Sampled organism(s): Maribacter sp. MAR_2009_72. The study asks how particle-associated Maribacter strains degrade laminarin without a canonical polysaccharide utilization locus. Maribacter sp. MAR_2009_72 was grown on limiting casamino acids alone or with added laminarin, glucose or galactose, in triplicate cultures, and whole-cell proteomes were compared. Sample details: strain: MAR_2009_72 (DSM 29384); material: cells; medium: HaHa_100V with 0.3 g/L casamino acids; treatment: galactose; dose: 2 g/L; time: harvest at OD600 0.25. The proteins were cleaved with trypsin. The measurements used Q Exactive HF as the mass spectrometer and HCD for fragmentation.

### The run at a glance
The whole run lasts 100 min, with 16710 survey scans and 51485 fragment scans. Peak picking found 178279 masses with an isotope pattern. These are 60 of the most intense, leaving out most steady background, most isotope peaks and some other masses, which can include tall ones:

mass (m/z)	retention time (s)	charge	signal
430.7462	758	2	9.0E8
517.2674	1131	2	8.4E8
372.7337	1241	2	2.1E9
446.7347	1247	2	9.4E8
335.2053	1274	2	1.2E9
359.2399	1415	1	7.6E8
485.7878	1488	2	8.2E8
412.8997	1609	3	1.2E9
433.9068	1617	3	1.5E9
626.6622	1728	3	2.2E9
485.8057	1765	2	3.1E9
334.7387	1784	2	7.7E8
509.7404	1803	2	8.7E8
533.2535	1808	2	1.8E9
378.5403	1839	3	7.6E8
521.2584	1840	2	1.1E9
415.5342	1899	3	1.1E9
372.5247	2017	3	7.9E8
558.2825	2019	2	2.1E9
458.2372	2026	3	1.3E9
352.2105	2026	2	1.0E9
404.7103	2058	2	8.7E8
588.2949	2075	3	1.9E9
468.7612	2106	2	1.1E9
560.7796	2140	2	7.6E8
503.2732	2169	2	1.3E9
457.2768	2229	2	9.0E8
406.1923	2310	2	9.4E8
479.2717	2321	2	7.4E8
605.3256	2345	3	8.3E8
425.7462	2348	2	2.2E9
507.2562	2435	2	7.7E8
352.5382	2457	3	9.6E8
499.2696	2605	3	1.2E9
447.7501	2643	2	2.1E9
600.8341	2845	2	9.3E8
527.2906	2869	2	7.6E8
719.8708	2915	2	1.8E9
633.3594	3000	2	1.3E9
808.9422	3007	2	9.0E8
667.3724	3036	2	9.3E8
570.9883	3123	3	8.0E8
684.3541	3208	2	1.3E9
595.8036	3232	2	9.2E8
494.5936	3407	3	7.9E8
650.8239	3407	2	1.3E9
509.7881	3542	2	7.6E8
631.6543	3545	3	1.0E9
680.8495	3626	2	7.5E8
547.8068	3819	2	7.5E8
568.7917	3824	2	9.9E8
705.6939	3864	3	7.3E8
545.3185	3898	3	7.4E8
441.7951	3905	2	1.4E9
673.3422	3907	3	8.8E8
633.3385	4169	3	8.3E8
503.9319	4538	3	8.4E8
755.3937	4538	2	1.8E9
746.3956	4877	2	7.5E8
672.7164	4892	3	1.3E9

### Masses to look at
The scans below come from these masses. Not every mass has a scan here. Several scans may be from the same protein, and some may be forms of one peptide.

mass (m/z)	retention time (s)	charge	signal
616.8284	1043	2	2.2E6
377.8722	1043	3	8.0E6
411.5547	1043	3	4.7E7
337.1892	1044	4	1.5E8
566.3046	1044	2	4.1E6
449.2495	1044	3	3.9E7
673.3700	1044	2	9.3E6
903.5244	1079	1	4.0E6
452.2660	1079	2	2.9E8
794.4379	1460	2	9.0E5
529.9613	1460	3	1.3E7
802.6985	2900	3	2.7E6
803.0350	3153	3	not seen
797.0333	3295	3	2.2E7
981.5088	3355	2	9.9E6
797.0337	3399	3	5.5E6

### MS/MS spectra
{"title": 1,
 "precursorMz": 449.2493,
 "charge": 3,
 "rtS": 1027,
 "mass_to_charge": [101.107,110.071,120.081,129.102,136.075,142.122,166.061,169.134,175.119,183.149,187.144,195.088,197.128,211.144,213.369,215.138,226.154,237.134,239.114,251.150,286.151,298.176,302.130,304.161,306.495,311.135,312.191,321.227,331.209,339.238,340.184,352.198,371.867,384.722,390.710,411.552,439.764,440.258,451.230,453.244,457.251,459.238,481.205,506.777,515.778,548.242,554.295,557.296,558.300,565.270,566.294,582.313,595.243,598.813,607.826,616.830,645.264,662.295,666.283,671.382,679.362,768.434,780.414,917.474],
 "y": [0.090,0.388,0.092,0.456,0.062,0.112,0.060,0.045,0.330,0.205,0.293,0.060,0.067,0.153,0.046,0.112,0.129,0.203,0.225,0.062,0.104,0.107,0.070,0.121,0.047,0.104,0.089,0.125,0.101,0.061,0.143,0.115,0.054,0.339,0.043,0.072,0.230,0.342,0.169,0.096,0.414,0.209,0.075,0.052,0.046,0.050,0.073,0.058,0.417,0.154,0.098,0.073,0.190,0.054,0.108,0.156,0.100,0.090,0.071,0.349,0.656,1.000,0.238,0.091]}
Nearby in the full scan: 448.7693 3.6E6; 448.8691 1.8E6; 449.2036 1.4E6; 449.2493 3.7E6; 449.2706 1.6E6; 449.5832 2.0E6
Annotated peaks: {"y1 +R": 175.119, "y3 +GV": 331.209, "y6 +GGH": 582.313, "y7 +P": 679.362, "y7++": 340.184, "y8 +T": 780.414, "y8++": 390.710, "y9 +H": 917.474, "y9++": 459.238, "y10++ +L": 515.778, "y11++ +T": 566.294, "y12++ +T": 616.830, "y12+++": 411.552, "b2 +IT": 215.138, "y10-H2O++": 506.777, "y11-H2O++": 557.296, "y12-H2O++": 607.826, "b2-H2O": 197.128, "b3-H2O": 298.176, "a2": 187.144, "int TLH": 352.198, "int TTLH": 453.244, "immonium H": 110.071}
ID: ITTLHTPGGHGVR 99%
From: Biotin carboxylase (SAMN05192540_1047, A0A1H4KRU4, Maribacter dokdonensis)

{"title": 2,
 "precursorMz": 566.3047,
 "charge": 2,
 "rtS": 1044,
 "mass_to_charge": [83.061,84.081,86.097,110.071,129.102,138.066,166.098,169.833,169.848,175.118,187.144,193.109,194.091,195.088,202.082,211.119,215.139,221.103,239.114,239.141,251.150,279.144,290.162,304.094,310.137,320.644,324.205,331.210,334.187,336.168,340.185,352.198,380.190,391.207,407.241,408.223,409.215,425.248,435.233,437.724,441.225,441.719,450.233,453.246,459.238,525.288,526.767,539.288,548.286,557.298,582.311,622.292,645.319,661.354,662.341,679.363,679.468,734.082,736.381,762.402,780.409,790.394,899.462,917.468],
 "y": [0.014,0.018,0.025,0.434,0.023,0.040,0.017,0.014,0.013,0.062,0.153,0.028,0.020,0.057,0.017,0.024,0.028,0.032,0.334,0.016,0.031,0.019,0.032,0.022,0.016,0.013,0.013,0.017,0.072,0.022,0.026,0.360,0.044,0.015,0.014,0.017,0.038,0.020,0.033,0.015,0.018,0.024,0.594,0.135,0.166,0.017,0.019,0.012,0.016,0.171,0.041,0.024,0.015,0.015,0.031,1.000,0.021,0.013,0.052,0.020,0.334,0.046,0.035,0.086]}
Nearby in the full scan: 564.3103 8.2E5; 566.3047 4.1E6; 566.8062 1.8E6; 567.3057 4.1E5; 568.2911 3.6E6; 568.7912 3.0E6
Against scan 1, the neutral mass is about 214.13 Da lighter. The two peak together, so the shorter may have broken off the longer in the ion source. The peaks in common include scan 1's y1, y3, y6, y7, y7++, y8, y9 and y9++.
Annotated peaks: {"y1 +R": 175.118, "y3 +GV": 331.210, "y5 +GH": 525.288, "y6 +G": 582.311, "y7 +P": 679.363, "y7++": 340.185, "y8 +T": 780.409, "y9 +H": 917.468, "y9++": 459.238, "b2 +TL": 215.139, "b3 +H": 352.198, "b4 +T": 453.246, "y7-NH3": 662.341, "y8-H2O": 762.402, "y9-H2O": 899.462, "y9-H2O++": 450.233, "b3-H2O": 334.187, "b4-H2O": 435.233, "a2": 187.144, "a3": 324.205, "a4": 425.248, "parent-H2O++": 557.298, "int GH": 195.088, "int HT-CO": 211.119, "int HT-H2O": 221.103, "int HT": 239.114, "int LH": 251.150, "int HTP": 336.168, "immonium L/I": 86.097, "immonium H": 110.071}
ID: TLHTPGGHGVR 99%
From: Biotin carboxylase (SAMN05192540_1047, A0A1H4KRU4, Maribacter dokdonensis)

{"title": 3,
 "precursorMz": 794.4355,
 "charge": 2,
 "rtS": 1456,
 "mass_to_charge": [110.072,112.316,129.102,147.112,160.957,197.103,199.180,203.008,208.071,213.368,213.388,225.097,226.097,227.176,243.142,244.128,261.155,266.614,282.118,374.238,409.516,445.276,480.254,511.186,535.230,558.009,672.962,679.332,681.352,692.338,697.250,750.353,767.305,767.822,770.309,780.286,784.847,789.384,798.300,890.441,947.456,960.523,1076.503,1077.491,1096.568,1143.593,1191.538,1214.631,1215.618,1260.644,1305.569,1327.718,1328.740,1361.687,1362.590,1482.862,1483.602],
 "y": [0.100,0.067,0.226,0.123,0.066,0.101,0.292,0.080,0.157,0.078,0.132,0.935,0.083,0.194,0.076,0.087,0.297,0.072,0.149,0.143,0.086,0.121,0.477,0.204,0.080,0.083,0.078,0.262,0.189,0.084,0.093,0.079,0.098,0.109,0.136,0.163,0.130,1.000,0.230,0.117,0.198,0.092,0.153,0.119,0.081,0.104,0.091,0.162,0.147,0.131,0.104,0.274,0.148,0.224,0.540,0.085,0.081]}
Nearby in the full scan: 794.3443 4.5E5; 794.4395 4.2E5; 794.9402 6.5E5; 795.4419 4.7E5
Annotated peaks: {"y1 +K": 147.112, "y2 +N": 261.155, "y3 +I": 374.238, "y4 +A": 445.276, "y11": 1260.644, "y12 +T": 1361.687, "y12++": 681.352, "b2 +LI": 227.176, "b10": 1143.593, "b11 +A": 1214.631, "b12 +I": 1327.718, "y1-H2O": 129.102, "y2-H2O": 243.142, "y2-NH3": 244.128, "a2": 199.180}
ID: LITTAQTREEAINK 99%
From: Biotin carboxylase (SAMN05192540_1047, A0A1H4KRU4, Maribacter dokdonensis)
Another precursor seems to contribute: SHGNDEGTPPDGFTR, 2+, precursor 793.84. Ions: b2 225.097, b3 282.118, y4 480.254, b5 511.186, y6 692.338, b7 697.250, y7 789.384, b8 798.300, y9 947.456, y10 1076.503, y12 1305.569, y13 1362.590

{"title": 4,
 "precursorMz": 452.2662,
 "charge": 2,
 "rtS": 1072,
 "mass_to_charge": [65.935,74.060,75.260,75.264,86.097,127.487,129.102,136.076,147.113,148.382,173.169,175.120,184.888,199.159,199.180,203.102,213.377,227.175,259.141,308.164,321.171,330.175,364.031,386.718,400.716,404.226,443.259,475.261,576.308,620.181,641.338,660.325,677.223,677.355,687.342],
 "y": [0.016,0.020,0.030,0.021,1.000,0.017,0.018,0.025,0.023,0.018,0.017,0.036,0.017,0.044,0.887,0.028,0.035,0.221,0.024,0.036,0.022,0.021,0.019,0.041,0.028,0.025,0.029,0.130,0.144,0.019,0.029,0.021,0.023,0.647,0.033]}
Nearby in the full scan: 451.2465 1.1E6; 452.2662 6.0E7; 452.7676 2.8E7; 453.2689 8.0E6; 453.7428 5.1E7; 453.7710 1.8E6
Compared with scan 3, this peptide measures about 684.34 Da lighter. Shared peaks include scan 3's b2. Shifted by that mass: that scan's y11 to 576.308 (y5 here), y12 to 677.355 (y6 here).
Annotated peaks: {"y1 +R": 175.120, "y3 +QT": 404.226, "y4 +A": 475.261, "y5 +T": 576.308, "y6 +T": 677.355, "b2 +LI": 227.175, "y2-NH3": 259.141, "y6-NH3": 660.325, "y6-H2O++": 330.175, "y7-H2O++": 386.718, "a2": 199.180, "parent-H2O++": 443.259, "int TT": 203.102, "immonium T": 74.060, "immonium L/I": 86.097}
ID: LITTAQTR 98%
From: Biotin carboxylase (SAMN05192540_1047, A0A1H4KRU4, Maribacter dokdonensis)

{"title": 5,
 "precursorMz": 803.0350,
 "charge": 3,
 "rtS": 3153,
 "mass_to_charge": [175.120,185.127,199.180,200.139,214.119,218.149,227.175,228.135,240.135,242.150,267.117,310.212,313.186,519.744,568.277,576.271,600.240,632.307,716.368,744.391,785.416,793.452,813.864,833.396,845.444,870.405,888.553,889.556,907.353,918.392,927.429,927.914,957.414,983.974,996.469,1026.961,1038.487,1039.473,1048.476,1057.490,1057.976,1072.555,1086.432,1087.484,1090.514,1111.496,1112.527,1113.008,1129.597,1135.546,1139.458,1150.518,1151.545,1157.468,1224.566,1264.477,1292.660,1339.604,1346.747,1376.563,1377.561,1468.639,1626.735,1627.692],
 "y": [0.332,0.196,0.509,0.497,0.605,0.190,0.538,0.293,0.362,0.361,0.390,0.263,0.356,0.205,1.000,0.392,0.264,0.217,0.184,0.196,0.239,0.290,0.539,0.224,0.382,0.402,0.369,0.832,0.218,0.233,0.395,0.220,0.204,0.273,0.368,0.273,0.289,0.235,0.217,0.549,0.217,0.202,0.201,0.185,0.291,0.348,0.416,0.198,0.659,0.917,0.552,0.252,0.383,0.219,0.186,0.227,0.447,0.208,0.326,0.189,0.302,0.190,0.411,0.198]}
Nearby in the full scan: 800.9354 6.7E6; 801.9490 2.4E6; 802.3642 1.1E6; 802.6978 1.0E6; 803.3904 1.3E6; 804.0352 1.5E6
Annotated peaks: {"y2 +AK": 218.149, "y9": 1038.487, "y9++": 519.744, "y10 +P": 1135.546, "y10++": 568.277, "b5": 600.240, "b8 +YSG": 907.353, "b10 +YS": 1157.468, "y2-H2O": 200.139, "b10-H2O": 1139.458}
ID: M[Oxidation]DTHVYSGYSIPPNYDSMIAK selected as M+2 85%
From: Biotin carboxylase (SAMN05192540_1047, A0A1H4KRU4, Maribacter dokdonensis)

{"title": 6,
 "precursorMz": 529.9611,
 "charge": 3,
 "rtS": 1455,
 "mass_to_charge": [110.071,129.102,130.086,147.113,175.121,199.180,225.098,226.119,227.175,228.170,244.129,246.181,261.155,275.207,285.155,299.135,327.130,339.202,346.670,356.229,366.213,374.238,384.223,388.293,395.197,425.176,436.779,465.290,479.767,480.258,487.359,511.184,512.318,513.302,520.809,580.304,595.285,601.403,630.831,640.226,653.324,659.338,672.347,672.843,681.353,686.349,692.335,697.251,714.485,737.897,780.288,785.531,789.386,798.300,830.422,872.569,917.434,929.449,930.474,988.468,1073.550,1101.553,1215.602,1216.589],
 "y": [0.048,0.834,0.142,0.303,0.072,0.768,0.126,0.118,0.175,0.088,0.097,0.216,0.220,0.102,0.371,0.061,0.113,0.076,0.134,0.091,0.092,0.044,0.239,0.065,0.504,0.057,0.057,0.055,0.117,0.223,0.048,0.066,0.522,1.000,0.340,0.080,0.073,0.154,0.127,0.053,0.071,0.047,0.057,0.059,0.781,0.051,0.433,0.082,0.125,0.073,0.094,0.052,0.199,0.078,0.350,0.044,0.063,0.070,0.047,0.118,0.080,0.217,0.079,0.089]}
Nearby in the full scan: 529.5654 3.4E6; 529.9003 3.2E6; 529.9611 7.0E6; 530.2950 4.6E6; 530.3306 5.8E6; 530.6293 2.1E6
The same neutral mass as scan 3, in a different charge state and at about the same time. Shared peaks include scan 3's b2, y1, y2, y3 and y12++.
Annotated peaks: {"y1 +K": 147.113, "y2 +N": 261.155, "y3 +I": 374.238, "y10++": 580.304, "y11++ +T": 630.831, "y12++ +T": 681.353, "y13++ +I": 737.897, "b2 +LI": 227.175, "y1-H2O": 129.102, "y1-NH3": 130.086, "y2-NH3": 244.129, "y3-H2O": 356.229, "y12-H2O++": 672.347, "y12-NH3++": 672.843, "a2": 199.180}
ID: LITTAQTREEAINK 99%
From: Biotin carboxylase (SAMN05192540_1047, A0A1H4KRU4, Maribacter dokdonensis)
Another precursor seems to contribute: SHGNDEGTPPDGFTR, 3+, precursor 529.57. Ions: y1 175.121, b2 225.098, y4 480.258, y5 595.285, y6 692.335, b7 697.251, y7 789.386, b8 798.300

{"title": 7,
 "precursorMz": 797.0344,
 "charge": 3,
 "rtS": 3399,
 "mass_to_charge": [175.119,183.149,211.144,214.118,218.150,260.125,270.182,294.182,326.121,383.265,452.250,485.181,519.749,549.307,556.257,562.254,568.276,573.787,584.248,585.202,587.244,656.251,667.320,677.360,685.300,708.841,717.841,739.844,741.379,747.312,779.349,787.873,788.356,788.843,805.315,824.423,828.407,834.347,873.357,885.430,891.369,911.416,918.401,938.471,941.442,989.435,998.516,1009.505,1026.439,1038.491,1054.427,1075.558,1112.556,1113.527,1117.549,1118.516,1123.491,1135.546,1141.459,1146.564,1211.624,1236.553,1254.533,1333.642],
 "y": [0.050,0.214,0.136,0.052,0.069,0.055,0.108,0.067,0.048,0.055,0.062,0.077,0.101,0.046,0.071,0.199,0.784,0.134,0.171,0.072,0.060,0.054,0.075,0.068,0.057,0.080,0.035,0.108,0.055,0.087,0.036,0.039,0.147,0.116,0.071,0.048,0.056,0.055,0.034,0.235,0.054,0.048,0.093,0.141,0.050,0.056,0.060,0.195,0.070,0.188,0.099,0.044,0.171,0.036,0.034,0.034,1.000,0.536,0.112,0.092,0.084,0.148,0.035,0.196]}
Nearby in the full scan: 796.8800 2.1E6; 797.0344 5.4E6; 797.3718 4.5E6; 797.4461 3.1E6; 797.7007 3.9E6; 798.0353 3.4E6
Annotated peaks: {"y2 +AK": 218.150, "y5 +SMI": 549.307, "y8 +NYD": 941.442, "y9 +P": 1038.491, "y9++": 519.749, "y10 +P": 1135.546, "y10++": 568.276, "b4": 485.181, "b5 +V": 584.248, "b6 +Y": 747.312, "b7 +S": 834.347, "b8 +G": 891.369, "b9 +Y": 1054.427, "b10 +S": 1141.459, "b11 +I": 1254.533, "y10-NH3": 1118.516, "b8-H2O": 873.357, "a5": 556.257, "a9": 1026.439, "int PPNYD": 587.244}
ID: MDTHVYSGYSIPPNYDSMIAK 99%
From: Biotin carboxylase (SAMN05192540_1047, A0A1H4KRU4, Maribacter dokdonensis)

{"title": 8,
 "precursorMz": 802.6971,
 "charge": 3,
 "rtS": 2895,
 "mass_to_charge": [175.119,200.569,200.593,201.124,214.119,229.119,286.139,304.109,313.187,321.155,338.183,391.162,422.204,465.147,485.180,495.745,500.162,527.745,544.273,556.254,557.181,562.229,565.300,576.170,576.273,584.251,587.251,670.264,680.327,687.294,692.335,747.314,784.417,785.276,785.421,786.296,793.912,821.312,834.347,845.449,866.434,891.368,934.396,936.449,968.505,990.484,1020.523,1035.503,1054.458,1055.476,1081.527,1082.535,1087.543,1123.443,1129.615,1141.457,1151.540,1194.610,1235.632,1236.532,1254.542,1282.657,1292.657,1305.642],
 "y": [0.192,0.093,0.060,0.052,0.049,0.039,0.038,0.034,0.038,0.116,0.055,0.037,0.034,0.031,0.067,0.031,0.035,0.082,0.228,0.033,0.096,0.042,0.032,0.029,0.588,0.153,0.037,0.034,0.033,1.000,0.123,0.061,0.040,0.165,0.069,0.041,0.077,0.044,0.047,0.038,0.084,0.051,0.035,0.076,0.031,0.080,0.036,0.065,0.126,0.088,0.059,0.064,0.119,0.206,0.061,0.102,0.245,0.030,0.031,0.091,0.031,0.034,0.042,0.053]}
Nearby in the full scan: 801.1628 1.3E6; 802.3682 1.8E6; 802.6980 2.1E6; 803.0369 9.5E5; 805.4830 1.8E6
Annotated peaks: {"y5": 565.300, "y6 +D": 680.327, "y7++ +Y": 422.204, "y9++ +PN": 527.745, "y10 +P": 1151.540, "y10++": 576.273, "b4": 485.180, "b5 +V": 584.251, "b6 +Y": 747.314, "b7 +S": 834.347, "b8 +G": 891.368, "b10 +YS": 1141.457, "b11 +I": 1254.542, "y2-NH3": 201.124, "y9-CH4SO": 990.484, "y9-CH4SO++": 495.745, "y10-CH4SO": 1087.543, "y10-CH4SO++": 544.273, "b10-H2O": 1123.443, "b10-H2O++": 562.229, "b11-H2O": 1236.532, "a5": 556.254, "int THV": 338.183}
ID: MDTHVYSGYSIPPNYDSM[Oxidation]IAK selected as M+1 99%
From: Biotin carboxylase (SAMN05192540_1047, A0A1H4KRU4, Maribacter dokdonensis)

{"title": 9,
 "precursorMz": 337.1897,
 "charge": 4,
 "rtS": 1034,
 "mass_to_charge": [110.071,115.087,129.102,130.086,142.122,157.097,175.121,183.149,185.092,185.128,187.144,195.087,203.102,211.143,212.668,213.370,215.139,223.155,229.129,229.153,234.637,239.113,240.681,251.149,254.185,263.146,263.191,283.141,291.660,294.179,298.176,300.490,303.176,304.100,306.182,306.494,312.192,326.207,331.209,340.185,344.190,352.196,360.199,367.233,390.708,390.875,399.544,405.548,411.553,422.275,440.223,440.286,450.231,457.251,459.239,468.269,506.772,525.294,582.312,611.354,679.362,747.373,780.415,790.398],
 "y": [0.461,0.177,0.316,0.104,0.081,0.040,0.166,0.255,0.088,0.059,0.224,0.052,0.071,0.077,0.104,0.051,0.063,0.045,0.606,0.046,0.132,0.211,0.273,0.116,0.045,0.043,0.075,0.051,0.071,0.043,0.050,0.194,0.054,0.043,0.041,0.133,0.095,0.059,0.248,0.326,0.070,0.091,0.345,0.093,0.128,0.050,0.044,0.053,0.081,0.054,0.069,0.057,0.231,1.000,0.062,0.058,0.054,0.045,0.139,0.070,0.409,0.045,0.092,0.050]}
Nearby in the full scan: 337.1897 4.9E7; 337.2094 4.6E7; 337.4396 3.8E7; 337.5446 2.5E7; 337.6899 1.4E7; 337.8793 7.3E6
The same neutral mass as scan 1, at another charge and at about the same time. Recurring here: that scan's y3, y6, y7, y7++, y8, y8++, y9++ and y12+++.
Annotated peaks: {"y1 +R": 175.121, "y3 +GV": 331.209, "y4 +H": 468.269, "y4++": 234.637, "y5 +G": 525.294, "y5++": 263.146, "y6 +G": 582.312, "y6++": 291.660, "y7 +P": 679.362, "y7++": 340.185, "y8 +T": 780.415, "y8++": 390.708, "y9++ +H": 459.239, "y9+++": 306.494, "y10+++ +L": 344.190, "y12+++ +TT": 411.553, "b2 +IT": 215.139, "y6-NH3++": 283.141, "y9-H2O++": 450.231, "y10-H2O++": 506.772, "b3-H2O": 298.176, "a2": 187.144, "int TLH": 352.196, "immonium H": 110.071}
ID: ITTLHTPGGHGVR 99%
From: Biotin carboxylase (SAMN05192540_1047, A0A1H4KRU4, Maribacter dokdonensis)

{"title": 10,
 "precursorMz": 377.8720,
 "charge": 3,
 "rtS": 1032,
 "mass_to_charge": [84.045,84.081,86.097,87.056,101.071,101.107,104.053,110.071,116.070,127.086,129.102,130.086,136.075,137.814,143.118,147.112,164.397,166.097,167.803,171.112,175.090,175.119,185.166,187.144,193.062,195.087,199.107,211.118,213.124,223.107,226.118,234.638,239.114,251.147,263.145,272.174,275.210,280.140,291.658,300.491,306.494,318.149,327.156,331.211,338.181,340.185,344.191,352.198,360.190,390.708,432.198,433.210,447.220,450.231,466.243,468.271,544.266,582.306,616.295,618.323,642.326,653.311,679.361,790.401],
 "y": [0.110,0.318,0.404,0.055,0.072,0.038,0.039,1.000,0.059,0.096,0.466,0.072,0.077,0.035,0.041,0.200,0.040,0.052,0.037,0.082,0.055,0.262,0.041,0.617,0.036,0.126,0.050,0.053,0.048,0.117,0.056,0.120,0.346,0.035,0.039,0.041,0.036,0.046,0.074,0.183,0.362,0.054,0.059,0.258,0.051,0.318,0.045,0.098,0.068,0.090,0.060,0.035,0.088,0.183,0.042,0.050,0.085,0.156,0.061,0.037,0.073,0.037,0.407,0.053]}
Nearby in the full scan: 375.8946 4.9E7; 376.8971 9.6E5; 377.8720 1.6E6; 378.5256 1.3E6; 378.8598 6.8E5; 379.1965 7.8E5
Same neutral mass as scan 2, at another charge and at about the same time. The peaks in common include that scan's b3, y1, y3, y6, y7 and y7++.
Annotated peaks: {"y1 +R": 175.119, "y3 +GV": 331.211, "y4 +H": 468.271, "y4++": 234.638, "y5++ +G": 263.145, "y6 +G": 582.306, "y6++": 291.658, "y7 +P": 679.361, "y7++": 340.185, "y8++ +T": 390.708, "y9+++ +H": 306.494, "y10+++ +L": 344.191, "b3 +TLH": 352.198, "y9-H2O++": 450.231, "a2": 187.144, "int TP-CO": 171.112, "int GH": 195.087, "int TP": 199.107, "int HT-CO": 211.118, "int HT": 239.114, "immonium L/I": 86.097, "immonium H": 110.071}
ID: TLHTPGGHGVR 99%
From: Biotin carboxylase (SAMN05192540_1047, A0A1H4KRU4, Maribacter dokdonensis)

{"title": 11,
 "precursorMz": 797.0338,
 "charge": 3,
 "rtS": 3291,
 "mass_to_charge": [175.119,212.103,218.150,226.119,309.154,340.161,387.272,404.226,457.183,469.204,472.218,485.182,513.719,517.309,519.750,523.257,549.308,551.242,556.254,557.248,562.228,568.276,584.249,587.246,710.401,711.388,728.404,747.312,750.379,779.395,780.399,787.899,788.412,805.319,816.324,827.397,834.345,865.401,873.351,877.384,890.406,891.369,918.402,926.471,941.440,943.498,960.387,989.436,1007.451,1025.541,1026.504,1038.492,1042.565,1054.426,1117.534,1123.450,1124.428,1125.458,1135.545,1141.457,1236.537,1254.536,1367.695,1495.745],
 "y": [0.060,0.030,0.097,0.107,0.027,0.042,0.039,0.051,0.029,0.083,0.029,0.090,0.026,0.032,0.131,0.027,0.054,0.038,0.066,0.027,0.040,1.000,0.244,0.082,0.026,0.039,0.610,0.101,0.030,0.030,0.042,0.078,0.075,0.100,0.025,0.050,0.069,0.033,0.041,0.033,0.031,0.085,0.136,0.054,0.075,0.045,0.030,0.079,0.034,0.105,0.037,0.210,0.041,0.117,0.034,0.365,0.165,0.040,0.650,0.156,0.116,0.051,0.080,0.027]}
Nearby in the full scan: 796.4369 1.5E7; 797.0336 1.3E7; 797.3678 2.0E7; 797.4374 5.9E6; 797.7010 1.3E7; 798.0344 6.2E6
The same precursor as scan 7, but 2 min earlier. Recurring here: that scan's b11, y2, y5, y8, y9, y9++, y10 and y10++.
Annotated peaks: {"y2 +AK": 218.150, "y5 +SMI": 549.308, "y7 +YD": 827.397, "y8 +N": 941.440, "y9 +P": 1038.492, "y9++": 519.750, "y10 +P": 1135.545, "y10++": 568.276, "b4": 485.182, "b5 +V": 584.249, "b6 +Y": 747.312, "b7 +S": 834.345, "b8 +G": 891.369, "b9 +Y": 1054.426, "b10 +S": 1141.457, "b11 +I": 1254.536, "y10-H2O": 1117.534, "b8-H2O": 873.351, "b10-H2O": 1123.450, "b10-H2O++": 562.228, "b11-H2O": 1236.537, "a5": 556.254, "int PN": 212.103, "int PPN": 309.154, "int PPNY": 472.218, "int PPNYD": 587.246}
ID: MDTHVYSGYSIPPNYDSMIAK 99%
From: Biotin carboxylase (SAMN05192540_1047, A0A1H4KRU4, Maribacter dokdonensis)

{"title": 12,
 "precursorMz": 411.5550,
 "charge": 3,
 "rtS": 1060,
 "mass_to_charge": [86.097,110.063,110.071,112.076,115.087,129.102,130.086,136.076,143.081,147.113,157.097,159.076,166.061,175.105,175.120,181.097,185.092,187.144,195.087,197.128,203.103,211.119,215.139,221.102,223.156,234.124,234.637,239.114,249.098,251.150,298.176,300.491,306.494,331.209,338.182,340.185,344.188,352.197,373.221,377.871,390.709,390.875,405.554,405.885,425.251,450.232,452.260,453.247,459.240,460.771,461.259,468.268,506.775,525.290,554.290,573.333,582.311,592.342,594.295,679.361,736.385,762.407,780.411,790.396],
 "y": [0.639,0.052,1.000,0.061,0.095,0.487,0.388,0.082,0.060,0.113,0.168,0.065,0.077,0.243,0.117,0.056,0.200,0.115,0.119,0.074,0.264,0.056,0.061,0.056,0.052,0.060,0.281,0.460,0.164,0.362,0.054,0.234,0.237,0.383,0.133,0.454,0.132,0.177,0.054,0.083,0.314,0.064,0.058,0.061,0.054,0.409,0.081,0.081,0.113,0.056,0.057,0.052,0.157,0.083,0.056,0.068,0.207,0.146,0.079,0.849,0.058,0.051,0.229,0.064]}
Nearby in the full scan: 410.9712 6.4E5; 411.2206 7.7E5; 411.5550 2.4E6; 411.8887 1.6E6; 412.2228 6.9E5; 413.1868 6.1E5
Relative to scan 2, this peptide measures about 101.05 Da heavier. The two peak together, so the shorter may have broken off the longer in the ion source. Recurring here: scan 2's y1, y3, y5, y6, y7, y7++, y8 and y9++. Moved by the same mass: that scan's b3 to 453.247 (b4 here), b4 to 554.290 (b5 here).
Annotated peaks: {"y1 +R": 175.120, "y3 +GV": 331.209, "y4 +H": 468.268, "y4++": 234.637, "y5 +G": 525.290, "y6 +G": 582.311, "y7 +P": 679.361, "y7++": 340.185, "y8 +T": 780.411, "y8++": 390.709, "y9++ +H": 459.240, "y9+++": 306.494, "y10+++ +L": 344.188, "y11+++ +T": 377.871, "b2 +TT": 203.103, "b4 +LH": 453.247, "b5 +T": 554.290, "y8-H2O": 762.407, "y9-H2O++": 450.232, "y10-H2O++": 506.775, "b2-H2O": 185.092, "b3-H2O": 298.176, "a2": 175.105, "a4": 425.251, "parent-H2O+++": 405.554, "int GV-CO": 129.102, "int GV": 157.097, "int TL-CO": 187.144, "int GH": 195.087, "int TL-H2O": 197.128, "int HT-CO": 211.119, "int TL": 215.139, "int HT-H2O": 221.102, "int LH-CO": 223.156, "int HT": 239.114, "int LH": 251.150, "int TLH": 352.197, "immonium L/I": 86.097, "immonium H": 110.071, "parent-H2O+++ 13C": 405.885}
ID: TTLHTPGGHGVR 99%
From: Biotin carboxylase (SAMN05192540_1047, A0A1H4KRU4, Maribacter dokdonensis)

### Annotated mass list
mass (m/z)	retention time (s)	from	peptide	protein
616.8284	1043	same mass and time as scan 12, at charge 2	TTLHTPGGHGVR	Biotin carboxylase (A0A1H4KRU4)
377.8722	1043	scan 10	TLHTPGGHGVR	Biotin carboxylase (A0A1H4KRU4)
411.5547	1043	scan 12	TTLHTPGGHGVR	Biotin carboxylase (A0A1H4KRU4)
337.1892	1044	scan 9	ITTLHTPGGHGVR	Biotin carboxylase (A0A1H4KRU4)
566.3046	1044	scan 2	TLHTPGGHGVR	Biotin carboxylase (A0A1H4KRU4)
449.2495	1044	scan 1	ITTLHTPGGHGVR	Biotin carboxylase (A0A1H4KRU4)
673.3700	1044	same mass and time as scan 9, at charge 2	ITTLHTPGGHGVR	Biotin carboxylase (A0A1H4KRU4)
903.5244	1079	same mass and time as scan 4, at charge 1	LITTAQTR	Biotin carboxylase (A0A1H4KRU4)
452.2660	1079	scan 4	LITTAQTR	Biotin carboxylase (A0A1H4KRU4)
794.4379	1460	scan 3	LITTAQTREEAINK	Biotin carboxylase (A0A1H4KRU4)
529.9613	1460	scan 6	LITTAQTREEAINK	Biotin carboxylase (A0A1H4KRU4)
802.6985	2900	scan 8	MDTHVYSGYSIPPNYDSM[Oxidation]IAK selected as M+1	Biotin carboxylase (A0A1H4KRU4)
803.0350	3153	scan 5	M[Oxidation]DTHVYSGYSIPPNYDSMIAK selected as M+2	Biotin carboxylase (A0A1H4KRU4)
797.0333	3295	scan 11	MDTHVYSGYSIPPNYDSMIAK	Biotin carboxylase (A0A1H4KRU4)
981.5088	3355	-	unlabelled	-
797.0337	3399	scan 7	MDTHVYSGYSIPPNYDSMIAK	Biotin carboxylase (A0A1H4KRU4)

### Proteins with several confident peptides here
- Scans 1, 2, 3, 4, 5, 6, 7, 8, 9, 10, 11 and 12: 6 peptides of Biotin carboxylase (SAMN05192540_1047, A0A1H4KRU4, Maribacter dokdonensis). These scans cover residues 353-400 of its 450 residues.